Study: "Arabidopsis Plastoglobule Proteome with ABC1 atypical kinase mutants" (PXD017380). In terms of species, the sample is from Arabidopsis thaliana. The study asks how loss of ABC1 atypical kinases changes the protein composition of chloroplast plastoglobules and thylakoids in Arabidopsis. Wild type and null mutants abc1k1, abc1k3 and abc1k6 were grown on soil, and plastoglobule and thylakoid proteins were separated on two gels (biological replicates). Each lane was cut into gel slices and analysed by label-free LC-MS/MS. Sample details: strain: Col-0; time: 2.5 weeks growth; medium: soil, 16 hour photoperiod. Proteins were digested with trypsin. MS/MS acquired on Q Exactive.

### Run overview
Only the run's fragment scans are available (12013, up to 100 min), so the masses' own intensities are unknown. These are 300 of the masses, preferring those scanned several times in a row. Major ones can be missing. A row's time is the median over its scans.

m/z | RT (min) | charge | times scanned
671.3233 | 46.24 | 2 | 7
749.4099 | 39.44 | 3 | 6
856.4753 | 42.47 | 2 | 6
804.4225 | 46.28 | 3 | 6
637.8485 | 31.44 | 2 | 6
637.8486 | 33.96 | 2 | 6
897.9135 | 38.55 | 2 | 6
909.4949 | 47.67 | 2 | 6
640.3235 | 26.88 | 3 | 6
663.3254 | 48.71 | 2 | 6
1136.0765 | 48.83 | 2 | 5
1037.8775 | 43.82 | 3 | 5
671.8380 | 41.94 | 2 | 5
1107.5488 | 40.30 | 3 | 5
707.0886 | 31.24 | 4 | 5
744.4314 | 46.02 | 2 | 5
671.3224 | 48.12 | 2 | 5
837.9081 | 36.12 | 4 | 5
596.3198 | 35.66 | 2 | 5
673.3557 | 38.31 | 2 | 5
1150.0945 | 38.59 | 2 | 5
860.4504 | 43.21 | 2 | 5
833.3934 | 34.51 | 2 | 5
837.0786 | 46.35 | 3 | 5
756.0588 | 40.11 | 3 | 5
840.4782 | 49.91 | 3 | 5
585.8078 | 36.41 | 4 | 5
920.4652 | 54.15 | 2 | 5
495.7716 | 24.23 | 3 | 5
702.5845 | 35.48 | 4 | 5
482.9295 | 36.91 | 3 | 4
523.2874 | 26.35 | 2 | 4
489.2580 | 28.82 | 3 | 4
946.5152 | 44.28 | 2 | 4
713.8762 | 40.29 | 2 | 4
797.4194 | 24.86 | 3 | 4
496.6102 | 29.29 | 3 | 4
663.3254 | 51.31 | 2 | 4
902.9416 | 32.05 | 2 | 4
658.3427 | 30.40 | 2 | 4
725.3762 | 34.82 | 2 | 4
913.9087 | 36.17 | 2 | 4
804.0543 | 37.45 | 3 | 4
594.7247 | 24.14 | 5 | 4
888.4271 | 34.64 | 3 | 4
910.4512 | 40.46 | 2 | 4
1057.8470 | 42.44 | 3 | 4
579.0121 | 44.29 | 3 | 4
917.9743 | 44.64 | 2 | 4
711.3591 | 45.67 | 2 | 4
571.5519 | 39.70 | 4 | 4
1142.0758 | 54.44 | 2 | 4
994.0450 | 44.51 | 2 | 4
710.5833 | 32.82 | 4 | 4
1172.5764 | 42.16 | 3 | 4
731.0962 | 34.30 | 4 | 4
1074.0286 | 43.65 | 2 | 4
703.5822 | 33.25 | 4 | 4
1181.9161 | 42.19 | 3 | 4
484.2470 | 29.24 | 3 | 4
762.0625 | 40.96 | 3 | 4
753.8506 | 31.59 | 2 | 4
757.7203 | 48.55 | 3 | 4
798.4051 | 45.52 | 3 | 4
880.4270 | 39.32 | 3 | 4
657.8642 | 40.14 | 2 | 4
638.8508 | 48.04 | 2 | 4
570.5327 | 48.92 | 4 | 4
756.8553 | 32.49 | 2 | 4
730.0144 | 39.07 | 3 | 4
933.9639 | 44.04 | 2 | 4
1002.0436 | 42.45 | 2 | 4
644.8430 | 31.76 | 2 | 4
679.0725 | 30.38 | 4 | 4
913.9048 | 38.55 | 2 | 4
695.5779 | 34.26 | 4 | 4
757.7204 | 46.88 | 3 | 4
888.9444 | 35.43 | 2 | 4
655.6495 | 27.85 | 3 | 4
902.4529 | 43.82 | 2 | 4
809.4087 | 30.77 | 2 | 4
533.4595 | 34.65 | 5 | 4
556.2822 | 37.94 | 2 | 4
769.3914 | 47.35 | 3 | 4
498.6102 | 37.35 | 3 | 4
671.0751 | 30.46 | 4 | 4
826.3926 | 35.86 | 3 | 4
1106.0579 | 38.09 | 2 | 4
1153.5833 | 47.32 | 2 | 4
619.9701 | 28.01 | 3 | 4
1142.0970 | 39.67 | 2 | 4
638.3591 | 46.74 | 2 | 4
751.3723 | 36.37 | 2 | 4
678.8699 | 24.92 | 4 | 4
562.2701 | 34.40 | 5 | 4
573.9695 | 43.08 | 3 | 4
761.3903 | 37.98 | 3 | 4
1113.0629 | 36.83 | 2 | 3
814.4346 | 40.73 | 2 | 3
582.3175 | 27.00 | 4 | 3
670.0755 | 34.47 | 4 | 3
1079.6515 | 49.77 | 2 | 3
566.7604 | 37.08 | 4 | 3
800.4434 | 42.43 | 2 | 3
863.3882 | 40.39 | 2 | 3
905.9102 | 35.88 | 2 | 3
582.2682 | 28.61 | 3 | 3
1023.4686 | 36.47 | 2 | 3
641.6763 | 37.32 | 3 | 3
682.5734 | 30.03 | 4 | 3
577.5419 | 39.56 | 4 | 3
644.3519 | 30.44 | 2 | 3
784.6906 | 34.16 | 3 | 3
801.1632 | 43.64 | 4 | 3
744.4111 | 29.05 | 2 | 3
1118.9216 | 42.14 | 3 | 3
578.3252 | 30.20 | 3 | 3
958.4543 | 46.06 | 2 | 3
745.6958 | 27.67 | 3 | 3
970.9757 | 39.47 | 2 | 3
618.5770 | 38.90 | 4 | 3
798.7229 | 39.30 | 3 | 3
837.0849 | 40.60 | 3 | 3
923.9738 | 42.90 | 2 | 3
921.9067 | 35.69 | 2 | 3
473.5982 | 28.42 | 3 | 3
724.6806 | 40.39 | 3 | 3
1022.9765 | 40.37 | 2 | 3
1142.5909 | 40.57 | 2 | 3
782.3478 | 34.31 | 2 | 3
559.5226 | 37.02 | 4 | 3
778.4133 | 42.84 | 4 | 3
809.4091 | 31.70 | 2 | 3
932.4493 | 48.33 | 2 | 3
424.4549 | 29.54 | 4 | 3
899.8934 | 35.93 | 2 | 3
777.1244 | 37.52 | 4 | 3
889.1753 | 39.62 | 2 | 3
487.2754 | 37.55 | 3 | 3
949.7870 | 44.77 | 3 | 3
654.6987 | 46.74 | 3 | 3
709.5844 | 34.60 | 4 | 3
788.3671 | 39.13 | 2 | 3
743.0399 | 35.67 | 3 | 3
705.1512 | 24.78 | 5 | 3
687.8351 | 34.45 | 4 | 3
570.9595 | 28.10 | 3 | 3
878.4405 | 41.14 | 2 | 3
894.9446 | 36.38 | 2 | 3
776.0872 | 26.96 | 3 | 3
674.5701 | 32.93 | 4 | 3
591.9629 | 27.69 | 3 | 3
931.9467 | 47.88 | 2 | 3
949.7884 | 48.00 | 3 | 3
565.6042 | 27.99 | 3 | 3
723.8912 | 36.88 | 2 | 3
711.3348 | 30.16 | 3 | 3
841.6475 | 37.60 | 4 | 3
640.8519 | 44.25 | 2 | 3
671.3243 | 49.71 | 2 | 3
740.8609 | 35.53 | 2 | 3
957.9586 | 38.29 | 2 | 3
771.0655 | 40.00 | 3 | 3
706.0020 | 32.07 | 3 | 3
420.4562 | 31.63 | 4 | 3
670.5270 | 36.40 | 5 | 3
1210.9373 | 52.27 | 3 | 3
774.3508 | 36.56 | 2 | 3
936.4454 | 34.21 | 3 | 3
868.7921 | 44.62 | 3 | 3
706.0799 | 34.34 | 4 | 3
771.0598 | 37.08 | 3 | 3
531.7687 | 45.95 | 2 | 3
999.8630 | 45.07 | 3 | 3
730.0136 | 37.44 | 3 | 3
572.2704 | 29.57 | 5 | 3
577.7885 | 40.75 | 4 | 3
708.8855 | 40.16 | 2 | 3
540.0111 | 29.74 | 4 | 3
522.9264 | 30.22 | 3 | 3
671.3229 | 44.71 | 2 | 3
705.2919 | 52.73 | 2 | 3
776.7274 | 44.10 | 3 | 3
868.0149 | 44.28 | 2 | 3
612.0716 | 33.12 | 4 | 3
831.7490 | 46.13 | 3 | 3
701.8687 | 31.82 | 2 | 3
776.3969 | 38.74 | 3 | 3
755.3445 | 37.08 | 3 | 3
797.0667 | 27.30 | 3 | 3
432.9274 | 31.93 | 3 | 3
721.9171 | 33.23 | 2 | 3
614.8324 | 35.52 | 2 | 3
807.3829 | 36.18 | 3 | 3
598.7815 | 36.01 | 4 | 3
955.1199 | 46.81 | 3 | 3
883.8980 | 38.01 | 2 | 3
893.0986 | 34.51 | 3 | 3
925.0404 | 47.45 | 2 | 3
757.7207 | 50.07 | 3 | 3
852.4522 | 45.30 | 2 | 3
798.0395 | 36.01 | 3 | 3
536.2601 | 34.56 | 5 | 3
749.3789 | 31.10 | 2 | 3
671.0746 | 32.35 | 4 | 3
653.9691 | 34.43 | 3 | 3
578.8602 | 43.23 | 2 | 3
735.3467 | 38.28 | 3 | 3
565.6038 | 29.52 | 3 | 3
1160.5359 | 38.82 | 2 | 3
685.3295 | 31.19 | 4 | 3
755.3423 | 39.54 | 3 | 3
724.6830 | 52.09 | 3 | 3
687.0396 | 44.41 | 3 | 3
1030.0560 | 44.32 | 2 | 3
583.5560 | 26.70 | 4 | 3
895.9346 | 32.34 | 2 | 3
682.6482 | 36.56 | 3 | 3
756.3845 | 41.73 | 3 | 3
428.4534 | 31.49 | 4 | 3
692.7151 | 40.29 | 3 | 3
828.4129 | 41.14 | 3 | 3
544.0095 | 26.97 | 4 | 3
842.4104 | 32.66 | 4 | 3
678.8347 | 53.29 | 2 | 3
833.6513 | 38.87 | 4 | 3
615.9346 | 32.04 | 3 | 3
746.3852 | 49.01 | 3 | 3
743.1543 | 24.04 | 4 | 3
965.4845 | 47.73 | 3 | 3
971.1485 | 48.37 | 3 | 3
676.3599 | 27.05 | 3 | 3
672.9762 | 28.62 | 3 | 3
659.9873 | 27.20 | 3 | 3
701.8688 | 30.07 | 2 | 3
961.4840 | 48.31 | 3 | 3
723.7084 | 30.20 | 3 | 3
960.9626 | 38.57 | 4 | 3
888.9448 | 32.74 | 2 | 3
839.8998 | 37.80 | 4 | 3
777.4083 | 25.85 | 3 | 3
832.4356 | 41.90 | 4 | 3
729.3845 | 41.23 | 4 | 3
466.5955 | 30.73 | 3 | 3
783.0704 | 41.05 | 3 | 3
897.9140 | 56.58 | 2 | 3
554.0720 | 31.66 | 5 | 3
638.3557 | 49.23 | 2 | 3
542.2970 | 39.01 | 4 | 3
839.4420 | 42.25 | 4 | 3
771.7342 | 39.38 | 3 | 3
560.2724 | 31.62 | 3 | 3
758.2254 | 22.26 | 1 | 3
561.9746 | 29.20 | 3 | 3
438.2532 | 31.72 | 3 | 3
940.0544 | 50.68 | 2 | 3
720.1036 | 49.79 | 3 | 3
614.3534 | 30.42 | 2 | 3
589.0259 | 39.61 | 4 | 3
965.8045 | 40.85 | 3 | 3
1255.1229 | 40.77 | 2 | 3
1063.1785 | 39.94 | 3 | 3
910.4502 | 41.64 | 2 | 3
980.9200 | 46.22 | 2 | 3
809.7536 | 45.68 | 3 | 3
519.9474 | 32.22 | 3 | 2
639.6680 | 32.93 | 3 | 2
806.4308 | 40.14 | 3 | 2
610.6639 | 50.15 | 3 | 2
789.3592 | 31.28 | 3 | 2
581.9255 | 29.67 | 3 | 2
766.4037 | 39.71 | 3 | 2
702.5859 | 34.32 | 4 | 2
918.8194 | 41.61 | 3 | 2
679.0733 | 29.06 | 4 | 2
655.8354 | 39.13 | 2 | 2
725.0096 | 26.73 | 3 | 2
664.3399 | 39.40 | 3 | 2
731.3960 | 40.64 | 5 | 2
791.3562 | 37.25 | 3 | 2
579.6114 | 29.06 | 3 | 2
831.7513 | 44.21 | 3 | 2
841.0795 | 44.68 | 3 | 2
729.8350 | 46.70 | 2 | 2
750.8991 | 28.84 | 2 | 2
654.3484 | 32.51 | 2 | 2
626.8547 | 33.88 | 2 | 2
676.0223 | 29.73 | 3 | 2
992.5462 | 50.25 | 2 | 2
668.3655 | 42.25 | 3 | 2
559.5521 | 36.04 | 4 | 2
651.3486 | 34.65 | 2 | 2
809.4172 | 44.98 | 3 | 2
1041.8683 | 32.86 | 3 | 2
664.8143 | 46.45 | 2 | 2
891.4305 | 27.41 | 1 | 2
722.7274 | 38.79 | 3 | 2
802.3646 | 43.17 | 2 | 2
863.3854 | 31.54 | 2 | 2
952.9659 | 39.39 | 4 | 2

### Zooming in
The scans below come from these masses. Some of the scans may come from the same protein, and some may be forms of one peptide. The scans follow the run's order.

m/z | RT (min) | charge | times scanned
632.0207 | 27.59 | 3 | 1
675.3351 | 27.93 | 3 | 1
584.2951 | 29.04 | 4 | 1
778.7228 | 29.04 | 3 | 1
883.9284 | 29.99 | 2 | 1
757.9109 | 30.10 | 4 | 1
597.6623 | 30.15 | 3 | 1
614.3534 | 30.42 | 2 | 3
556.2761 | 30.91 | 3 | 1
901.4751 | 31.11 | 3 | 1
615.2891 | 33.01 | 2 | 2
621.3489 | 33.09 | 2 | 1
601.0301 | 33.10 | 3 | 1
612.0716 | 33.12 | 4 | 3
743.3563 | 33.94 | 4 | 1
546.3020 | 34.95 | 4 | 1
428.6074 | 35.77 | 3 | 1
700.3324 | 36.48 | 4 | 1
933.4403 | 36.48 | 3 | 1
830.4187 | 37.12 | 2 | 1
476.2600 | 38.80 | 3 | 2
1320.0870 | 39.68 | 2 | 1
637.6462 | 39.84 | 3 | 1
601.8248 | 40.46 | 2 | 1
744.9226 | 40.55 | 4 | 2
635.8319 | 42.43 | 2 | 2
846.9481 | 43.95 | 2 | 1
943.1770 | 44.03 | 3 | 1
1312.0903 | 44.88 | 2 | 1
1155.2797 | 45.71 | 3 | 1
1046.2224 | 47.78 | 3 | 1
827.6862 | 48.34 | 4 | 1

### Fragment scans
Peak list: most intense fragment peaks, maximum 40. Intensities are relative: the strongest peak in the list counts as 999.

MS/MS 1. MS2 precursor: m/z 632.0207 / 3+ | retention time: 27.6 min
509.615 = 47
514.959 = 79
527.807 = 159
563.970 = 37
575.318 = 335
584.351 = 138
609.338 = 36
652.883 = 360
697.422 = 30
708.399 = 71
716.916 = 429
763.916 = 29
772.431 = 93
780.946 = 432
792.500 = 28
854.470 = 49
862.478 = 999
Peak labels: y9²⁺ = 527.807 | y14³⁺ = 575.318 | y10²⁺ = 584.351 | y11²⁺ = 652.883 | y6 = 697.422 | y12-NH3²⁺ = 708.399 | y12²⁺ = 716.916 | y13-NH3²⁺ = 772.431 | y13²⁺ = 780.946 | y14²⁺ = 862.478
Top candidate: AVYQQHLSNRPVNVLR
How sure: 90%
Competing matches: none in contention
Protein: Ferredoxin-dependent glutamate synthase 1, chloroplastic/mitochondrial (GLU1, Q9ZNZ7)

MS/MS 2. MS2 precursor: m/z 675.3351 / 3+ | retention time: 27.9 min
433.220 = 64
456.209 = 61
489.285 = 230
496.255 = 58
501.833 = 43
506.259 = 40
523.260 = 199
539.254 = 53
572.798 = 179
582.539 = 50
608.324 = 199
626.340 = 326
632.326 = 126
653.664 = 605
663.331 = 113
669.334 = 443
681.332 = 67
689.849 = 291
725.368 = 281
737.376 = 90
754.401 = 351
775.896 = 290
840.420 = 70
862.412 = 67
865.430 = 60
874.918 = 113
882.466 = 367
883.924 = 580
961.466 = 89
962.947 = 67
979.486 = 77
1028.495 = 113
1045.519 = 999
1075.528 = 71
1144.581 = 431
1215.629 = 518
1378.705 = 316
Peak labels: y7-NH3²⁺ = 433.220 | b4-H2O = 456.209 | y4 = 489.285 | y8²⁺ = 523.260 | y9²⁺ = 572.798 | y10²⁺ = 608.324 | y5 = 626.340 | y16³⁺ = 632.326 | p-H2O³⁺ = 669.334 | y11-NH3²⁺ = 681.332 | y11²⁺ = 689.849 | y12²⁺ = 725.368 | y6-NH3 = 737.376 | y6 = 754.401 | y13²⁺ = 775.896 | y14²⁺ = 840.420 | b8-H2O = 862.412 | y7-NH3 = 865.430 | y15-H2O²⁺ = 874.918 | y7 = 882.466 | y15²⁺ = 883.924 | b9-H2O = 961.466 | b9 = 979.486 | y8-NH3 = 1028.495 | y8 = 1045.519 | y9 = 1144.581 | y10 = 1215.629 | y11 = 1378.705
Top candidate: EKSETAYAVYQQHLSNR
How sure: 99%
Competing matches: none in contention
Protein: Ferredoxin-dependent glutamate synthase 1, chloroplastic/mitochondrial (GLU1, Q9ZNZ7)

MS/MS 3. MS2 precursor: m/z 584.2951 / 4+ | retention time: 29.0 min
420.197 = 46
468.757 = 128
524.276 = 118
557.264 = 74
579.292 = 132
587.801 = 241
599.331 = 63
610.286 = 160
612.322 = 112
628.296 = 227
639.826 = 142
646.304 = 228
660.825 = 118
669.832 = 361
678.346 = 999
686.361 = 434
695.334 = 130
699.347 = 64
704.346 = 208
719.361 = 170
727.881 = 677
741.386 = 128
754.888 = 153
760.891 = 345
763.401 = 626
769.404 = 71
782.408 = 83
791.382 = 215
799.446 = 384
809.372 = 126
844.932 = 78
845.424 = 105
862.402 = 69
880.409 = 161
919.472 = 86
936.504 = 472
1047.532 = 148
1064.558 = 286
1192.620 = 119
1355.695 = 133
Against scan 2, this peptide measures about 310.17 Da heavier. Moved by the same mass: scan 2's y4 to 799.446 (y7 here), y5 to 936.504 (y8 here), y6 to 1064.558 (y9 here), y7 to 1192.620 (y10 here), y8 to 1355.695 (y11 here).
Peak labels: y8²⁺ = 468.757 | y9-NH3²⁺ = 524.276 | b5-H2O = 557.264 | y5 = 599.331 | b6-H2O = 628.296 | b6 = 646.304 | y11-NH3²⁺ = 669.832 | y11²⁺ = 678.346 | y6 = 686.361 | y12-NH3²⁺ = 719.361 | y12²⁺ = 727.881 | y13-NH3²⁺ = 754.888 | y13²⁺ = 763.401 | y7 = 799.446 | b7 = 809.372 | y14²⁺ = 844.932 | b8-H2O = 862.402 | b8 = 880.409 | y8-NH3 = 919.472 | y8 = 936.504 | y9-NH3 = 1047.532 | y9 = 1064.558 | y10 = 1192.620 | y11 = 1355.695
Top candidate: EKSETAYAVYQQHLSNRPVN
How sure: 99%
Competing matches: none in contention
Protein: Ferredoxin-dependent glutamate synthase 1, chloroplastic/mitochondrial (GLU1, Q9ZNZ7)

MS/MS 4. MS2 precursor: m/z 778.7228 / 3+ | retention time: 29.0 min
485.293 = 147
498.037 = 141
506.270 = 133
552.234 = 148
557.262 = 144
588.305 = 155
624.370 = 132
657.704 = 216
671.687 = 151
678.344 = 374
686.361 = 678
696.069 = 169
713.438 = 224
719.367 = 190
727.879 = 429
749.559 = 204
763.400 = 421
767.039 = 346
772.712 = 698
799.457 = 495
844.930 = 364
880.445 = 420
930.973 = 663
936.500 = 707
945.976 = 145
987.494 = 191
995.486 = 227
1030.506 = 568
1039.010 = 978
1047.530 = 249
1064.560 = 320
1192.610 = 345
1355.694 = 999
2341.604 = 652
Same neutral mass as scan 3, at another charge and at about the same time. The peaks in common include that scan's y8, y9, y10, y11, y11²⁺, y12²⁺, y13²⁺ and y14²⁺.
Peak labels: b5-H2O = 557.262 | y10-NH3²⁺ = 588.305 | y11²⁺ = 678.344 | y6 = 686.361 | y12-NH3²⁺ = 719.367 | y12²⁺ = 727.879 | y13²⁺ = 763.400 | p-H2O³⁺ = 772.712 | y14²⁺ = 844.930 | y15²⁺ = 880.445 | y16²⁺ = 930.973 | y8 = 936.500 | y17²⁺ = 995.486 | y18-NH3²⁺ = 1030.506 | y18²⁺ = 1039.010 | y9-NH3 = 1047.530 | y9 = 1064.560 | y10 = 1192.610 | y11 = 1355.694
Top candidate: EKSETAYAVYQQHLSNRPVN
How sure: 99%
Competing matches: none in contention
Protein: Ferredoxin-dependent glutamate synthase 1, chloroplastic/mitochondrial (GLU1, Q9ZNZ7)

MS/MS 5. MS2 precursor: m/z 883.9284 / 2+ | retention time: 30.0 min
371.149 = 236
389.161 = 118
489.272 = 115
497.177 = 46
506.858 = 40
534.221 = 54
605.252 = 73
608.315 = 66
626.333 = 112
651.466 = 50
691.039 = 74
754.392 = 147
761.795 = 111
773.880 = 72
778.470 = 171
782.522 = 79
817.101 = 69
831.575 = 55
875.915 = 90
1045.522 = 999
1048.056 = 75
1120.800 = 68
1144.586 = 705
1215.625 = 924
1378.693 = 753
Relative to scan 2, this peptide measures about 257.14 Da lighter. Shared peaks include that scan's y4, y5, y6, y8, y9, y10, y10²⁺ and y11.
Peak labels: b4-H2O = 371.149 | b4 = 389.161 | y4 = 489.272 | b5-H2O = 534.221 | b6-H2O = 605.252 | y10²⁺ = 608.315 | y5 = 626.333 | y6 = 754.392 | y8 = 1045.522 | y9 = 1144.586 | y10 = 1215.625 | y11 = 1378.693
Top candidate: SETAYAVYQQHLSNR
How sure: 99%
Competing matches: none in contention
Protein: Ferredoxin-dependent glutamate synthase 1, chloroplastic/mitochondrial (GLU1, Q9ZNZ7)

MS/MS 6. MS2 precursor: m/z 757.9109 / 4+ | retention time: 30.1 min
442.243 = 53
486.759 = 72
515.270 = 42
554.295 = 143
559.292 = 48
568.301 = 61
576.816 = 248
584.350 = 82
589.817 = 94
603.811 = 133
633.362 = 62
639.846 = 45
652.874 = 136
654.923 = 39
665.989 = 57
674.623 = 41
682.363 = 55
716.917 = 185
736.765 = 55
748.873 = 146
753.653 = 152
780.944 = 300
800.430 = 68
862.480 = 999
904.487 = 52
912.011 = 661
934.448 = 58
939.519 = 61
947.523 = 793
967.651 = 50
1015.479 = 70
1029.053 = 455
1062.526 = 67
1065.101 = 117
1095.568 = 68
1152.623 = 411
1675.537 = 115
Compared with scan 1, this peptide measures about 1134.57 Da heavier. Recurring here: that scan's y11²⁺, y12²⁺, y13²⁺ and y14²⁺.
Peak labels: b8-H2O²⁺ = 442.243 | b9²⁺ = 486.759 | b10-H2O²⁺ = 559.292 | b10²⁺ = 568.301 | b5 = 584.350 | b11²⁺ = 603.811 | y11²⁺ = 652.874 | y12²⁺ = 716.917 | p-NH3⁴⁺ = 753.653 | y13²⁺ = 780.944 | b7 = 800.430 | y14²⁺ = 862.480 | y15²⁺ = 912.011 | y16²⁺ = 947.523 | y17²⁺ = 1029.053
Top candidate: AVREKSETAYAVYQQHLSNRPVNVLR
How sure: 90%
Competing matches: none in contention
Protein: Ferredoxin-dependent glutamate synthase 1, chloroplastic/mitochondrial (GLU1, Q9ZNZ7)

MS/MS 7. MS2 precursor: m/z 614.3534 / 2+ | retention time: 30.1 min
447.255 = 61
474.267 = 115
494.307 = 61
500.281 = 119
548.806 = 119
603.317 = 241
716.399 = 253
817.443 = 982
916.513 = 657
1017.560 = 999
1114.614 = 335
Peak labels: y4 = 474.267 | y9-H2O²⁺ = 500.281 | y10-H2O²⁺ = 548.806 | y5 = 603.317 | y6 = 716.399 | y7 = 817.443 | y8 = 916.513 | y9 = 1017.560 | y10 = 1114.614
Top candidate: IPTVTIEQAQK
How sure: 99%
Competing matches: none in contention
Protein: Ferredoxin-dependent glutamate synthase 1, chloroplastic/mitochondrial (GLU1, Q9ZNZ7)

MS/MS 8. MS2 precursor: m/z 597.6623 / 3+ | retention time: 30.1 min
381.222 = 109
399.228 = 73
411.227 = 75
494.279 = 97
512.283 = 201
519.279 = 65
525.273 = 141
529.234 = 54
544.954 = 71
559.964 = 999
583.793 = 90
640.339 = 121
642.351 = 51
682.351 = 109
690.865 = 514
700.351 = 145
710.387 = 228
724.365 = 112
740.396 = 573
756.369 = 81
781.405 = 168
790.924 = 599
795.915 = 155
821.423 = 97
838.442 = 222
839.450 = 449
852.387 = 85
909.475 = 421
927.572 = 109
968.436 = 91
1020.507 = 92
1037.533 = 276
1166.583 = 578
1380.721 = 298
Peak labels: int PTVT = 399.228 | y3 = 411.227 | y8²⁺ = 519.279 | y4 = 525.273 | y14³⁺ = 559.964 | y9²⁺ = 583.793 | y10²⁺ = 640.339 | b12-NH3²⁺ = 682.351 | b12²⁺ = 690.865 | y5 = 710.387 | y12²⁺ = 740.396 | y13²⁺ = 790.924 | y6-NH3 = 821.423 | y6 = 838.442 | y14²⁺ = 839.450 | y7 = 909.475 | y8-NH3 = 1020.507 | y8 = 1037.533 | y9 = 1166.583 | b12 = 1380.721
Top candidate: IPTVTIEQAQK[+57.0215]NYTK
How sure: 90%
Competing matches: none in contention
Protein: Ferredoxin-dependent glutamate synthase 1, chloroplastic/mitochondrial (GLU1, Q9ZNZ7)

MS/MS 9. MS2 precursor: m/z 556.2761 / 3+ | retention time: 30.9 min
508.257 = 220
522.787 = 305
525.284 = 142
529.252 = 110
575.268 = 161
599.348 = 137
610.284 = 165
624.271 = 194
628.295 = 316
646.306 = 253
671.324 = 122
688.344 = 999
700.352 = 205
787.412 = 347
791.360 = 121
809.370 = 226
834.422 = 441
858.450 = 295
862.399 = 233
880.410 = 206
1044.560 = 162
Compared with scan 2, this peptide measures about 357.18 Da lighter. Moved by the same mass: that scan's y7 to 525.284 (y4 here), y8 to 688.344 (y5 here), y9 to 787.412 (y6 here), y10 to 858.450 (y7 here).
Peak labels: y4-NH3 = 508.257 | y4 = 525.284 | b5 = 575.268 | b6-H2O = 628.295 | b6 = 646.306 | y5-NH3 = 671.324 | y5 = 688.344 | y6 = 787.412 | b7-H2O = 791.360 | b7 = 809.370 | y7 = 858.450 | b8-H2O = 862.399 | b8 = 880.410
Top candidate: EKSETAYAVYQQHL
How sure: 90%
Competing matches: none in contention
Protein: Ferredoxin-dependent glutamate synthase 1, chloroplastic/mitochondrial (GLU1, Q9ZNZ7) (or a close relative)

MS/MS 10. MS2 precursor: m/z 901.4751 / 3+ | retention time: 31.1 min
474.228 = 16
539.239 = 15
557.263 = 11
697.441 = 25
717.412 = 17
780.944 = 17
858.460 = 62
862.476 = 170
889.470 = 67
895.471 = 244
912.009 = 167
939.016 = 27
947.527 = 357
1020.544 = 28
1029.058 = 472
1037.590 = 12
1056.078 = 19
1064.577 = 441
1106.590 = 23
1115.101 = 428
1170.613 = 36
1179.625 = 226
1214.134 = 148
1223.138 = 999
Relative to scan 6, this peptide measures about 326.21 Da lighter. Recurring here: scan 6's y13²⁺, y14²⁺, y15²⁺, y16²⁺ and y17²⁺.
Peak labels: b5-H2O = 557.263 | y6 = 697.441 | y13²⁺ = 780.944 | y22³⁺ = 858.460 | y14²⁺ = 862.476 | p-H2O³⁺ = 895.471 | y15²⁺ = 912.009 | y16-NH3²⁺ = 939.016 | y16²⁺ = 947.527 | y17-NH3²⁺ = 1020.544 | y17²⁺ = 1029.058 | y9-NH3 = 1037.590 | y18²⁺ = 1064.577 | y19-NH3²⁺ = 1106.590 | y19²⁺ = 1115.101 | y20-H2O²⁺ = 1170.613 | y20²⁺ = 1179.625 | y21-H2O²⁺ = 1214.134 | y21²⁺ = 1223.138
Top candidate: EKSETAYAVYQQHLSNRPVNVLR
How sure: 90%
Competing matches: none in contention
Protein: Ferredoxin-dependent glutamate synthase 1, chloroplastic/mitochondrial (GLU1, Q9ZNZ7)

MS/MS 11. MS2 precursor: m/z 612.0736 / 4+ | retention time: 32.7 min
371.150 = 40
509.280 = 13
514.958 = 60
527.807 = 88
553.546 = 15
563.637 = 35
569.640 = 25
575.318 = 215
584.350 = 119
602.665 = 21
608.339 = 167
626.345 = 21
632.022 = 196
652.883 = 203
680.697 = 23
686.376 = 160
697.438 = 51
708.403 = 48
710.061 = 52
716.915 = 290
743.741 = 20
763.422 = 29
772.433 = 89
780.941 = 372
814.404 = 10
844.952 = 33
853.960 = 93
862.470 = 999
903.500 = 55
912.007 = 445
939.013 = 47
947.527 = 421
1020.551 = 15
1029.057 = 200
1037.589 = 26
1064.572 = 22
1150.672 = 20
Relative to scan 10, the neutral mass is about 257.14 Da lighter. Shared peaks include that scan's y6, y13²⁺, y14²⁺, y15²⁺, y16²⁺, y17²⁺ and y18²⁺.
Peak labels: b4-H2O = 371.150 | y9²⁺ = 527.807 | y14³⁺ = 575.318 | y10²⁺ = 584.350 | y15³⁺ = 608.339 | y16³⁺ = 632.022 | y11²⁺ = 652.883 | y17³⁺ = 686.376 | y6 = 697.438 | y12-NH3²⁺ = 708.403 | y18³⁺ = 710.061 | y12²⁺ = 716.915 | y19³⁺ = 743.741 | y13-NH3²⁺ = 772.433 | y13²⁺ = 780.941 | y14-NH3²⁺ = 853.960 | y14²⁺ = 862.470 | y15-NH3²⁺ = 903.500 | y15²⁺ = 912.007 | y16-NH3²⁺ = 939.013 | y16²⁺ = 947.527 | y17-NH3²⁺ = 1020.551 | y17²⁺ = 1029.057 | y9-NH3 = 1037.589 | y18²⁺ = 1064.572 | y10-NH3 = 1150.672
Top candidate: SETAYAVYQQHLSNRPVNVLR
How sure: 99%
Competing matches: none in contention
Protein: Ferredoxin-dependent glutamate synthase 1, chloroplastic/mitochondrial (GLU1, Q9ZNZ7)

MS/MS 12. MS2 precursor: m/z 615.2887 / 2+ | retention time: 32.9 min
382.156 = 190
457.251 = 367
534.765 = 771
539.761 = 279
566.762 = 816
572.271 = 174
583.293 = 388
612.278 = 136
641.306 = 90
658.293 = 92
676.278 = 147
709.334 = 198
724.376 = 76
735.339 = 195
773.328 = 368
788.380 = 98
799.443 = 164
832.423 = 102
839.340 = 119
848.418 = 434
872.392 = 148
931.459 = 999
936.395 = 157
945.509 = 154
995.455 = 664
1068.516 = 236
Peak labels: b3 = 382.156 | y3 = 457.251 | y8-CH4SO²⁺ = 534.765 | y8²⁺ = 566.762 | y4 = 572.271 | p-CH4SO²⁺ = 583.293 | b5 = 658.293 | b6-CH4SO = 709.334 | y5 = 735.339 | b6 = 773.328 | y6 = 848.418 | b7-CH4SO = 872.392 | y7-CH4SO = 931.459 | b7 = 936.395 | y7 = 995.455 | y8-CH4SO = 1068.516
Top candidate: PHM[+15.9949]LYDYFK
How sure: 99%
Competing matches: none in contention
Protein: Ferredoxin-dependent glutamate synthase 1, chloroplastic/mitochondrial (GLU1, Q9ZNZ7) (or a close relative)

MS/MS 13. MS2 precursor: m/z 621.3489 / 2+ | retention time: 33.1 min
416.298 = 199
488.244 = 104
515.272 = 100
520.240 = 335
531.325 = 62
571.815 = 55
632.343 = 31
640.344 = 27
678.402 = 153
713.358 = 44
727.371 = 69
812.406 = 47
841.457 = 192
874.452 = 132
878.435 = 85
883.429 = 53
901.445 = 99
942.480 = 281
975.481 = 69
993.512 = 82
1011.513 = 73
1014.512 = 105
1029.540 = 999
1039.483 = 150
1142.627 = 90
Peak labels: y3 = 416.298 | y8²⁺ = 515.272 | y4 = 531.325 | y9²⁺ = 571.815 | y5 = 678.402 | y6 = 841.457 | y8 = 1029.540 | y9 = 1142.627
Top candidate: VLSTYFDIRK
How sure: 99%
Competing matches: none in contention
Protein: Ferredoxin-dependent glutamate synthase 1, chloroplastic/mitochondrial (GLU1, Q9ZNZ7)

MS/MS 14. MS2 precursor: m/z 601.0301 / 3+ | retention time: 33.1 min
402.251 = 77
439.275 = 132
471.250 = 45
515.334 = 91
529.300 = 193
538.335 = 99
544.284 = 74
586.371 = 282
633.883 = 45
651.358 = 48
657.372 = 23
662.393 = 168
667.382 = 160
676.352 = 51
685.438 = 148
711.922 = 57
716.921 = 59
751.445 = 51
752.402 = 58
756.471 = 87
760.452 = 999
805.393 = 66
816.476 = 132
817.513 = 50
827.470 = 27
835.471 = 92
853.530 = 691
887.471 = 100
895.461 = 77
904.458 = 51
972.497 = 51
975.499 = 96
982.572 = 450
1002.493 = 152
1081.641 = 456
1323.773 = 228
Peak labels: y3 = 402.251 | y4 = 515.334 | int PVGK[+57.0215]V = 538.335 | y5 = 586.371 | y11²⁺ = 633.883 | y12²⁺ = 662.393 | int PVGK[+57.0215]VE = 667.382 | y6 = 685.438 | y13²⁺ = 711.922 | y14-H2O²⁺ = 751.445 | y7 = 756.471 | y14²⁺ = 760.452 | y8 = 853.530 | y9 = 982.572 | y10 = 1081.641 | y12 = 1323.773
Top candidate: APIPVGK[+57.0215]VEPAVAIVQR
How sure: 90%
Competing matches: none in contention
Protein: Ferredoxin-dependent glutamate synthase 1, chloroplastic/mitochondrial (GLU1, Q9ZNZ7)

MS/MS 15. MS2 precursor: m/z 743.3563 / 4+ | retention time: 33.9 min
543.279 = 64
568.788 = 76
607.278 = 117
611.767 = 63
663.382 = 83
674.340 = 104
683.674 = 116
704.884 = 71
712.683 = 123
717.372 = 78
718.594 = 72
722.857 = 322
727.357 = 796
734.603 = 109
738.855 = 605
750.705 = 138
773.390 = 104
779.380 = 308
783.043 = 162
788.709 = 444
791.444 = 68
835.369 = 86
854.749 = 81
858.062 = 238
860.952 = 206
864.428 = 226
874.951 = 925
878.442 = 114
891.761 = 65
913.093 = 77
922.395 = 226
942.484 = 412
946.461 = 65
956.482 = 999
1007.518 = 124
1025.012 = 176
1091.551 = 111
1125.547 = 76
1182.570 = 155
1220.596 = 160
Peak labels: y5-CH4SO = 543.279 | y5 = 607.278 | y10²⁺ = 611.767 | b17³⁺ = 683.674 | b11²⁺ = 704.884 | b18³⁺ = 712.683 | b6 = 717.372 | p-CH4SO⁴⁺ = 727.357 | p-H2O⁴⁺ = 738.855 | b19³⁺ = 750.705 | b20³⁺ = 788.709 | y7 = 835.369 | y22³⁺ = 858.062 | b7 = 864.428 | b15²⁺ = 874.951 | b23³⁺ = 913.093 | y8 = 922.395 | b16²⁺ = 956.482 | b17²⁺ = 1025.012 | b19²⁺ = 1125.547 | b20²⁺ = 1182.570
Top candidate: RLENFGFIQFRPGGEYHSNNPEM[+15.9949]SK
How sure: 90%
Competing matches: none in contention
Protein: Ferredoxin-dependent glutamate synthase 1, chloroplastic/mitochondrial (GLU1, Q9ZNZ7)

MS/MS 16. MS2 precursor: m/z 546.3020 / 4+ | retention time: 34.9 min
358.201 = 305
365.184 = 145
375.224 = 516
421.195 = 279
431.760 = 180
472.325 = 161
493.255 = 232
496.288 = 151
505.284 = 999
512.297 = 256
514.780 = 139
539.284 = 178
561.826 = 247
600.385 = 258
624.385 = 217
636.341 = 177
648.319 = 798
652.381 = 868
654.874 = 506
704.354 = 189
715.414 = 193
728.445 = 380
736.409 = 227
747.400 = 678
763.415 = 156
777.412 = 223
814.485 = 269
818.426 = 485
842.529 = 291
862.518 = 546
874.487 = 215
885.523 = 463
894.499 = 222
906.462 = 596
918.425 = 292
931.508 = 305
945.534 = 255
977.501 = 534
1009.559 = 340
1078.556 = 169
Peak labels: y3 = 421.195 | b9²⁺ = 496.288 | y12-NH3²⁺ = 636.341 | y6 = 648.319 | int PTRPSI = 652.381 | y7 = 747.400 | b7-H2O = 763.415 | y8 = 818.426 | b8 = 894.499 | y9 = 931.508 | y10 = 1078.556
Top candidate: LEPTRPSIPIM[+15.9949]LAVGAVHQH
How sure: 85%
Competing matches: none in contention
Protein: Ferredoxin-dependent glutamate synthase 1, chloroplastic/mitochondrial (GLU1, Q9ZNZ7)

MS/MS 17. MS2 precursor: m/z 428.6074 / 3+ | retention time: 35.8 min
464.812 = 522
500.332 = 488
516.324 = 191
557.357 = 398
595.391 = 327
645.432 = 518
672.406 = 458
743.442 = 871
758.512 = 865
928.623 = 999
Peak labels: y8²⁺ = 464.812 | y9²⁺ = 500.332 | y10²⁺ = 557.357 | y5 = 645.432 | y6 = 758.512 | y8 = 928.623
Top candidate: AVNAGLLK[+57.0215]ILSK
How sure: 35%
Competing matches: none in contention
Protein: Ferredoxin-dependent glutamate synthase 1, chloroplastic/mitochondrial (GLU1, Q9ZNZ7), if the peptide is right

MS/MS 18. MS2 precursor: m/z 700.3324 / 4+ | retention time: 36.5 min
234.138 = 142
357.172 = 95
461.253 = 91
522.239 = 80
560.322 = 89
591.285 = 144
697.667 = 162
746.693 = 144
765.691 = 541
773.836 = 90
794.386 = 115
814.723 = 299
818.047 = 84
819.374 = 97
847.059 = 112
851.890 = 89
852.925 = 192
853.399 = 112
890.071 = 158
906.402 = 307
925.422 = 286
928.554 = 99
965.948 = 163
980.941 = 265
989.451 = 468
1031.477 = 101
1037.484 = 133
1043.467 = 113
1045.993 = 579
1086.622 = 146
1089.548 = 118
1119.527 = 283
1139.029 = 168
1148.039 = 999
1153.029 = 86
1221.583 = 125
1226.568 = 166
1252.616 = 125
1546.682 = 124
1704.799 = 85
Peak labels: b3 = 357.172 | y9²⁺ = 522.239 | y5 = 591.285 | y18³⁺ = 697.667 | y19³⁺ = 746.693 | y20³⁺ = 765.691 | y14²⁺ = 773.836 | y21³⁺ = 814.723 | y7 = 819.374 | y15²⁺ = 851.890 | y8 = 906.402 | y16²⁺ = 925.422 | y17-NH3²⁺ = 980.941 | y17²⁺ = 989.451 | y18-NH3²⁺ = 1037.484 | y9 = 1043.467 | y18²⁺ = 1045.993 | y19²⁺ = 1119.527 | y20-H2O²⁺ = 1139.029 | y20²⁺ = 1148.039 | b20²⁺ = 1153.029 | y21²⁺ = 1221.583 | y14 = 1546.682
Top candidate: LENFGFIQFRPGGEYHSNNPEMSK
How sure: 99%
Competing matches: none in contention
Protein: Ferredoxin-dependent glutamate synthase 1, chloroplastic/mitochondrial (GLU1, Q9ZNZ7)

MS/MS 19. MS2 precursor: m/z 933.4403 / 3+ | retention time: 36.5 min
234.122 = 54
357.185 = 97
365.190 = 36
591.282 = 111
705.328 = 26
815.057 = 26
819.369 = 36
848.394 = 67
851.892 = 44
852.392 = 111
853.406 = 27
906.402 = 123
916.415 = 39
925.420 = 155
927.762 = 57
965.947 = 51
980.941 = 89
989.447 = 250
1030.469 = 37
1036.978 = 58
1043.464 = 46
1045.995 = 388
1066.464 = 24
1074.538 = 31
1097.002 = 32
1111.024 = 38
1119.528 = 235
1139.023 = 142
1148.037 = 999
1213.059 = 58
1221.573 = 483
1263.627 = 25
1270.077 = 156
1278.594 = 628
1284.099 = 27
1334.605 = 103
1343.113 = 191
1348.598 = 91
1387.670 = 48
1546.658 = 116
Same neutral mass as scan 18, in a different charge state and at about the same time. Shared peaks include scan 18's y14, y15²⁺, y16²⁺, y17²⁺, y18²⁺, y19²⁺, y20²⁺ and y21²⁺.
Peak labels: y3 = 365.190 | y5 = 591.282 | y6 = 705.328 | y7 = 819.369 | y15²⁺ = 851.892 | y8 = 906.402 | y16-H2O²⁺ = 916.415 | y16²⁺ = 925.420 | p-NH3³⁺ = 927.762 | y17-NH3²⁺ = 980.941 | y17²⁺ = 989.447 | y18-H2O²⁺ = 1036.978 | y9 = 1043.464 | y18²⁺ = 1045.995 | y19-NH3²⁺ = 1111.024 | y19²⁺ = 1119.528 | y20-H2O²⁺ = 1139.023 | y20²⁺ = 1148.037 | y21-NH3²⁺ = 1213.059 | y21²⁺ = 1221.573 | y22-NH3²⁺ = 1270.077 | y22²⁺ = 1278.594 | y23-NH3²⁺ = 1334.605 | y23²⁺ = 1343.113 | y14 = 1546.658
Top candidate: LENFGFIQFRPGGEYHSNNPEMSK
How sure: 99%
Competing matches: none in contention
Protein: Ferredoxin-dependent glutamate synthase 1, chloroplastic/mitochondrial (GLU1, Q9ZNZ7)

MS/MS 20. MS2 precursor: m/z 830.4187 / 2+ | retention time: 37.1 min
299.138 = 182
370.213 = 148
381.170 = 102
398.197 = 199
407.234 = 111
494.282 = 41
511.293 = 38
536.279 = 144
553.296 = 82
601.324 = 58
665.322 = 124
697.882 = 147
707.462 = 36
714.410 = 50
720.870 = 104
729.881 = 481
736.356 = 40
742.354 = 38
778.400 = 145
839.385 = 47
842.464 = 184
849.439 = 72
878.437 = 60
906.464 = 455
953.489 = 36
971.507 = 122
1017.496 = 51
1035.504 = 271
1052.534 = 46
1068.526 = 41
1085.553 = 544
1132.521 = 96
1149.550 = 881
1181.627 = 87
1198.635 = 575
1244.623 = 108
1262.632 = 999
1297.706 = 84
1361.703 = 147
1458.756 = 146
Peak labels: b3 = 299.138 | b4-NH3 = 381.170 | b4 = 398.197 | y3 = 407.234 | b5 = 511.293 | y4 = 536.279 | int PVLNE = 553.296 | y5-CH4SO = 601.324 | y5 = 665.322 | y13-CH4SO²⁺ = 697.882 | y6-CH4SO = 714.410 | y13-H2O²⁺ = 720.870 | y13²⁺ = 729.881 | b7-H2O = 736.356 | y6 = 778.400 | y8-CH4SO = 842.464 | y7 = 849.439 | y8 = 906.464 | y9-CH4SO = 971.507 | y9-H2O = 1017.496 | y9 = 1035.504 | y10-CH4SO = 1085.553 | y10-NH3 = 1132.521 | y10 = 1149.550 | y11-CH4SO = 1198.635 | y11-H2O = 1244.623 | y11 = 1262.632 | y12-CH4SO = 1297.706 | y12 = 1361.703 | y13 = 1458.756
Top candidate: SNPVLNEGALEELM[+15.9949]K
How sure: 99%
Competing matches: none in contention
Protein: Ferredoxin-dependent glutamate synthase 1, chloroplastic/mitochondrial (GLU1, Q9ZNZ7)

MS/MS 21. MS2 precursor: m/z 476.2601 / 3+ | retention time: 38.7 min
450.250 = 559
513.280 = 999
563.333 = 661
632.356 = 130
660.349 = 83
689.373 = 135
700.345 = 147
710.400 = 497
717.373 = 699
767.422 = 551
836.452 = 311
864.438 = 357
Peak labels: y3 = 450.250 | b4 = 513.280 | y4 = 563.333 | a5 = 632.356 | b5 = 660.349 | a6 = 689.373 | b6-NH3 = 700.345 | y5 = 710.400 | b6 = 717.373 | y6 = 767.422 | b7 = 864.438
Top candidate: RLENFGFIQFR
How sure: 99%
Competing matches: none in contention
Protein: Ferredoxin-dependent glutamate synthase 1, chloroplastic/mitochondrial (GLU1, Q9ZNZ7) (or a close relative)

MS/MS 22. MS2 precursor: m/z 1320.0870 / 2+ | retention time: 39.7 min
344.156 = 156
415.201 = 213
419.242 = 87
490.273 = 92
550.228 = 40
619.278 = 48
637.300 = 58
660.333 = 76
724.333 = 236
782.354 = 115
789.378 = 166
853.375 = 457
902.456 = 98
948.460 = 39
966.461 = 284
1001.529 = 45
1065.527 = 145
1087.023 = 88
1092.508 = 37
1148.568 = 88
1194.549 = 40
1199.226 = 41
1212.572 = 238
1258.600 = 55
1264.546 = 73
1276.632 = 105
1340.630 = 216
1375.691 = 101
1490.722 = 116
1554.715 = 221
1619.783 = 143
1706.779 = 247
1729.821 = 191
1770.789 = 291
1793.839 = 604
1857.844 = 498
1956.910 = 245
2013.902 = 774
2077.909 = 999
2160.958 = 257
Peak labels: b3 = 344.156 | b4 = 415.201 | b6 = 619.278 | y6 = 637.300 | y7-CH4SO = 660.333 | y7 = 724.333 | b7 = 782.354 | y8-CH4SO = 789.378 | y8 = 853.375 | y9-CH4SO = 902.456 | y9-H2O = 948.460 | y9 = 966.461 | y10-CH4SO = 1001.529 | y10 = 1065.527 | y11-CH4SO = 1148.568 | y11-H2O = 1194.549 | y11 = 1212.572 | y12-CH4SO = 1276.632 | y12 = 1340.630 | y13-CH4SO = 1375.691 | y14-CH4SO = 1490.722 | y14 = 1554.715 | y16 = 1770.789 | y17-CH4SO = 1793.839 | y17 = 1857.844 | y19-CH4SO = 2013.902 | y19 = 2077.909
Top candidate: SQQAFGYSSEDVQM[+15.9949]VIESM[+15.9949]ASQGK
How sure: 99%
Competing matches: none in contention
Protein: Ferredoxin-dependent glutamate synthase 1, chloroplastic/mitochondrial (GLU1, Q9ZNZ7)

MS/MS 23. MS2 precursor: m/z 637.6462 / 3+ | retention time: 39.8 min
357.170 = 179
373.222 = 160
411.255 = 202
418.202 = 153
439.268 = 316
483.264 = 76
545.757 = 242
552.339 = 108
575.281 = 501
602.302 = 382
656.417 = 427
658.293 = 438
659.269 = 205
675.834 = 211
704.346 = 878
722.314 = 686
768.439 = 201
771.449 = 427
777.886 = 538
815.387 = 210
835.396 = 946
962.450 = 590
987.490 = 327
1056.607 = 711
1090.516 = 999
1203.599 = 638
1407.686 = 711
Relative to scan 19, this peptide measures about 887.38 Da lighter. Shifted by that mass, divided by the ion's charge: scan 19's y14 to 659.269 (y6 here), y17²⁺ to 545.757 (y9²⁺ here), y18²⁺ to 602.302 (y10²⁺ here), y19²⁺ to 675.834 (y11²⁺ here), y20²⁺ to 704.346 (y12²⁺ here).
Peak labels: b3 = 357.170 | y9²⁺ = 545.757 | y10²⁺ = 602.302 | y6 = 659.269 | y11²⁺ = 675.834 | y12²⁺ = 704.346 | y13²⁺ = 777.886 | y7 = 815.387 | y8 = 962.450 | y9 = 1090.516 | y10 = 1203.599 | y12 = 1407.686
Top candidate: LENFGFIQFRPGGEYH
How sure: 99%
Competing matches: none in contention
Protein: Ferredoxin-dependent glutamate synthase 1, chloroplastic/mitochondrial (GLU1, Q9ZNZ7) (or a close relative)

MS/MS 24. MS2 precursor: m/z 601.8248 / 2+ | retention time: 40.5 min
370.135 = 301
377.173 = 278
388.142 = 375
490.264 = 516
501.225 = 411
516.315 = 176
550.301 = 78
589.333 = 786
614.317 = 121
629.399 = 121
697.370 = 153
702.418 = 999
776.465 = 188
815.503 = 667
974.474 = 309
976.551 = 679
Peak labels: b4-H2O = 370.135 | y4 = 490.264 | y5 = 589.333 | b6 = 614.317 | y6 = 702.418 | y7 = 815.503
Top candidate: [+27.9949]-SGSQLLVLSDR
How sure: 50%
Competing matches: SGS[+27.9949]QLLVLSDR - 20%; S[+27.9949]GSQLLVLSDR - 20%
The peaks do not settle the modification site.
Protein: Ferredoxin-dependent glutamate synthase 1, chloroplastic/mitochondrial (GLU1, Q9ZNZ7)

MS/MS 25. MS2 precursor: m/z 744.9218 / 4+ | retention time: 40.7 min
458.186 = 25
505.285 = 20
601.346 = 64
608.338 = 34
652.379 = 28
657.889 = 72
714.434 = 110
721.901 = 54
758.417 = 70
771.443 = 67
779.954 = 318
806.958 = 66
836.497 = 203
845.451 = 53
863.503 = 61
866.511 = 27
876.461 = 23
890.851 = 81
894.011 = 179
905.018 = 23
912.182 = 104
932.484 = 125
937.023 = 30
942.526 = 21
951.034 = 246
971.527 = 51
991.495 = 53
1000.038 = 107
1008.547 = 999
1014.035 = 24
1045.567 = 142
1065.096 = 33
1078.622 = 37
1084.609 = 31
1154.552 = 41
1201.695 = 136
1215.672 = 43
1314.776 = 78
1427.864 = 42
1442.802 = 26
Peak labels: y10²⁺ = 608.338 | y13²⁺ = 721.901 | y14²⁺ = 771.443 | y15²⁺ = 806.958 | y16²⁺ = 863.503 | y17-CH4SO²⁺ = 905.018 | y25³⁺ = 912.182 | y17²⁺ = 937.023 | y9 = 1078.622 | y10 = 1215.672 | y13 = 1442.802
Top candidate: LEPTRPSIPIM[+15.9949]LAVGAVHQHLIQNGLR
How sure: 90%
Competing matches: none in contention
Protein: Ferredoxin-dependent glutamate synthase 1, chloroplastic/mitochondrial (GLU1, Q9ZNZ7)

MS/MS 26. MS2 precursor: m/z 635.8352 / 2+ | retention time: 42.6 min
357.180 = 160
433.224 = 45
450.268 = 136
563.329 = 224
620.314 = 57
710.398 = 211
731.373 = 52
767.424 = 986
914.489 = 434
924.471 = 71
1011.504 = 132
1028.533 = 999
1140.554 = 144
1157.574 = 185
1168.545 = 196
Against scan 21, this peptide measures about 156.10 Da lighter. The peaks in common include scan 21's y4, y5 and y6. Shifted by that mass: scan 21's b4 to 357.180 (b3 here).
Peak labels: b3 = 357.180 | y3-NH3 = 433.224 | y4 = 563.329 | y5 = 710.398 | y6 = 767.424 | y7 = 914.489 | y8-NH3 = 1011.504 | y8 = 1028.533 | y9-NH3 = 1140.554 | y9 = 1157.574
Top candidate: LENFGFIQFR
How sure: 99%
Competing matches: none in contention
Protein: Ferredoxin-dependent glutamate synthase 1, chloroplastic/mitochondrial (GLU1, Q9ZNZ7) (or a close relative)

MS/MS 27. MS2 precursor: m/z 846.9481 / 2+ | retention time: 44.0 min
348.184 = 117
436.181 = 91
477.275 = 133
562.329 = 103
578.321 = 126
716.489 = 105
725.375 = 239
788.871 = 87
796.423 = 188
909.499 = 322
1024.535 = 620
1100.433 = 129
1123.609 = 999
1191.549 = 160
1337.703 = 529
Peak labels: y5 = 477.275 | y6 = 578.321 | y7 = 725.375 | y8 = 796.423 | y9 = 909.499 | y10 = 1024.535 | y11 = 1123.609 | y13 = 1337.703
Top candidate: GLGQDVVDLAFTGSVSK
How sure: 99%
Competing matches: none in contention
Protein: Ferredoxin-dependent glutamate synthase 1, chloroplastic/mitochondrial (GLU1, Q9ZNZ7)

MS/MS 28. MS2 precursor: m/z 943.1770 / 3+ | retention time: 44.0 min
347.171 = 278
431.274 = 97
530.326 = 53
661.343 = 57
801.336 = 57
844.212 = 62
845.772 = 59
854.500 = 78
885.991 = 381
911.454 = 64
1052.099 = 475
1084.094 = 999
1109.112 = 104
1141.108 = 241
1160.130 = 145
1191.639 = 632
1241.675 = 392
Peak labels: b3 = 347.171 | y5 = 530.326 | b6 = 661.343 | y16²⁺ = 885.991 | y20²⁺ = 1084.094 | y21-CH4SO²⁺ = 1109.112 | y21²⁺ = 1141.108 | y22²⁺ = 1191.639
Top candidate: FAQVTNPAIDPLREGLVM[+15.9949]SLEVNIGK
How sure: 60%
Competing matches: none in contention
Protein: Ferredoxin-dependent glutamate synthase 1, chloroplastic/mitochondrial (GLU1, Q9ZNZ7) (or a close relative), if the peptide is right

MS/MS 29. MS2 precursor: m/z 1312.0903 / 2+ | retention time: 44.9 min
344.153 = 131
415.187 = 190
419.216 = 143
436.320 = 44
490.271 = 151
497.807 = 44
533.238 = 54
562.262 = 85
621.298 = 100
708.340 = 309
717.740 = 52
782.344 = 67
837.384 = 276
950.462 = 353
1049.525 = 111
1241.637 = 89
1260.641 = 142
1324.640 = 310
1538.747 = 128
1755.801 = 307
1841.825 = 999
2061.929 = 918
Relative to scan 22, the neutral mass is about 15.99 Da lighter. Shared peaks include that scan's b3 and b7. Moved by the same mass: scan 22's y6 to 621.298, y7 to 708.340, y8 to 837.384, y9 to 950.462, y10 to 1049.525.
Peak labels: b3 = 344.153 | b4 = 415.187 | y5 = 490.271 | b5 = 562.262 | y6 = 621.298 | y7 = 708.340 | b7 = 782.344 | y8 = 837.384 | y9 = 950.462 | y10 = 1049.525 | y12 = 1324.640 | y14 = 1538.747 | y17 = 1841.825 | y19 = 2061.929
Top candidate: SQQAFGYSSEDVQM[+15.9949]VIESMASQGK
How sure: 99%
Competing matches: none in contention
Protein: Ferredoxin-dependent glutamate synthase 1, chloroplastic/mitochondrial (GLU1, Q9ZNZ7)

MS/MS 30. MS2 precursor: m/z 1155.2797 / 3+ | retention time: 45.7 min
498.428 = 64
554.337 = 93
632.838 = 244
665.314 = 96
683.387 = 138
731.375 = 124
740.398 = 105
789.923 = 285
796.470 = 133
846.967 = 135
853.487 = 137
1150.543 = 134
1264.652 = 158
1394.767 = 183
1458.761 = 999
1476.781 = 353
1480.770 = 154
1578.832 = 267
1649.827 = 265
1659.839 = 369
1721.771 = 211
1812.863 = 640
Peak labels: b5 = 554.337 | b12²⁺ = 632.838 | y5 = 665.314 | b6 = 683.387 | b14-H2O²⁺ = 731.375 | b15²⁺ = 789.923 | b7 = 796.470 | b8 = 853.487 | b12 = 1264.652 | y13-CH4SO = 1394.767 | y13 = 1458.761 | b15 = 1578.832 | y15 = 1659.839
Top candidate: RGNILELGPENASQVILSNPVLNEGALEELM[+15.9949]K
How sure: 90%
Competing matches: none in contention
Protein: Ferredoxin-dependent glutamate synthase 1, chloroplastic/mitochondrial (GLU1, Q9ZNZ7)

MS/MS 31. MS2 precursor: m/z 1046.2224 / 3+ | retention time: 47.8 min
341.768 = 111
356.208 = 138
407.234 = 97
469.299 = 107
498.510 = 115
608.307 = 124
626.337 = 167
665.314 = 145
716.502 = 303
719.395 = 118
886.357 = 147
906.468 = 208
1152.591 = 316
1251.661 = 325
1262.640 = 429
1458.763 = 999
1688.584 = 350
Against scan 30, the neutral mass is about 327.17 Da lighter. The peaks in common include that scan's y5 and y13. Shifted by that mass: scan 30's b7 to 469.299 (b4 here), b15 to 1251.661 (b12 here).
Peak labels: y3 = 407.234 | b4 = 469.299 | y5 = 665.314 | y8 = 906.468 | b11 = 1152.591 | b12 = 1251.661 | y11 = 1262.640 | y13 = 1458.763
Top candidate: ILELGPENASQVILSNPVLNEGALEELM[+15.9949]K
How sure: 90%
Competing matches: none in contention
Protein: Ferredoxin-dependent glutamate synthase 1, chloroplastic/mitochondrial (GLU1, Q9ZNZ7)

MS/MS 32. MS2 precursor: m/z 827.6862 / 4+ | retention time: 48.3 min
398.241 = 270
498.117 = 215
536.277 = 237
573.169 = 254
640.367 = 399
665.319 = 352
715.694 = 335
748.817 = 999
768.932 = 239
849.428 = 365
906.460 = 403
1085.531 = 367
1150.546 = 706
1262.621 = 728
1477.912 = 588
Against scan 30, the neutral mass is about 156.10 Da lighter. The peaks in common include that scan's y5. Moved by the same mass: that scan's b5 to 398.241 (b4 here), b7 to 640.367 (b6 here).
Peak labels: b4 = 398.241 | y4 = 536.277 | b6 = 640.367 | y5 = 665.319 | y8 = 906.460 | y11 = 1262.621
Top candidate: GNILELGPENASQVILSNPVLNEGALEELM[+15.9949]K
How sure: 60%
Competing matches: none in contention
Protein: Ferredoxin-dependent glutamate synthase 1, chloroplastic/mitochondrial (GLU1, Q9ZNZ7), if the peptide is right

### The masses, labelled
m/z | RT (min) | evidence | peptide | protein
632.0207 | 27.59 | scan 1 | AVYQQHLSNRPVNVLR | GLU1
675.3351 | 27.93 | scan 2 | EKSETAYAVYQQHLSNR | GLU1
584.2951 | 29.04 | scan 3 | EKSETAYAVYQQHLSNRPVN | GLU1
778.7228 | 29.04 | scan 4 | EKSETAYAVYQQHLSNRPVN | GLU1
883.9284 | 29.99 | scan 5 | SETAYAVYQQHLSNR | GLU1
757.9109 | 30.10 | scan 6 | AVREKSETAYAVYQQHLSNRPVNVLR | GLU1
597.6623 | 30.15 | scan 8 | IPTVTIEQAQK[+57.0215]NYTK | GLU1
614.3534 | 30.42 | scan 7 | IPTVTIEQAQK | GLU1
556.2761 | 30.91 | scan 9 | EKSETAYAVYQQHL | GLU1 (or a close relative)
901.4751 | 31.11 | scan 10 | EKSETAYAVYQQHLSNRPVNVLR | GLU1
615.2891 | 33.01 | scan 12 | PHM[+15.9949]LYDYFK | GLU1 (or a close relative)
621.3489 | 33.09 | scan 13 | VLSTYFDIRK | GLU1
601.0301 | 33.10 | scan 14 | APIPVGK[+57.0215]VEPAVAIVQR | GLU1
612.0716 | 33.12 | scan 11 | SETAYAVYQQHLSNRPVNVLR | GLU1
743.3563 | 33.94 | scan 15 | RLENFGFIQFRPGGEYHSNNPEM[+15.9949]SK | GLU1
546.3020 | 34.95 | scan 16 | LEPTRPSIPIM[+15.9949]LAVGAVHQH | GLU1
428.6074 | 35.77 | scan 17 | AVNAGLLK[+57.0215]ILSK (only a guess) | GLU1, if the peptide is right
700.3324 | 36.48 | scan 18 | LENFGFIQFRPGGEYHSNNPEMSK | GLU1
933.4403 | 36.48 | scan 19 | LENFGFIQFRPGGEYHSNNPEMSK | GLU1
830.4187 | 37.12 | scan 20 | SNPVLNEGALEELM[+15.9949]K | GLU1
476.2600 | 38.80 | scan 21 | RLENFGFIQFR | GLU1 (or a close relative)
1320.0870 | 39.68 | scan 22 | SQQAFGYSSEDVQM[+15.9949]VIESM[+15.9949]ASQGK | GLU1
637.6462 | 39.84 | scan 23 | LENFGFIQFRPGGEYH | GLU1 (or a close relative)
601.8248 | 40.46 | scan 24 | [+27.9949]-SGSQLLVLSDR (site uncertain) | GLU1
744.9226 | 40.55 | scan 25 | LEPTRPSIPIM[+15.9949]LAVGAVHQHLIQNGLR | GLU1
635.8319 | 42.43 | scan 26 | LENFGFIQFR | GLU1 (or a close relative)
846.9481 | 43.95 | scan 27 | GLGQDVVDLAFTGSVSK | GLU1
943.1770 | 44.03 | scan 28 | FAQVTNPAIDPLREGLVM[+15.9949]SLEVNIGK (uncertain) | GLU1 (or a close relative), if the peptide is right
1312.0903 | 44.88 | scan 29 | SQQAFGYSSEDVQM[+15.9949]VIESMASQGK | GLU1
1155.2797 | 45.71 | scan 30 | RGNILELGPENASQVILSNPVLNEGALEELM[+15.9949]K | GLU1
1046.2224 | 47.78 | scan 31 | ILELGPENASQVILSNPVLNEGALEELM[+15.9949]K | GLU1
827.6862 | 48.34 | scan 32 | GNILELGPENASQVILSNPVLNEGALEELM[+15.9949]K (uncertain) | GLU1, if the peptide is right

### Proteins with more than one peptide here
- Scans 1, 2, 3, 4, 5, 6, 7, 8, 9, 10, 11, 12, 13, 14, 15, 16, 18, 19, 20, 21, 22, 23, 24, 25, 26, 27, 29, 30 and 31: 26 peptides of Ferredoxin-dependent glutamate synthase 1, chloroplastic/mitochondrial (GLU1, Q9ZNZ7). These scans cover residues 555-578, 597-605, 634-665, 673-682, 705-715, 719-745, 801-815, 846-862, 890-914, 919-944 and 954-970 of its 1622 residues. 5 of the peptides could also come from a close relative. Scans 17, 28 and 32 may belong here too.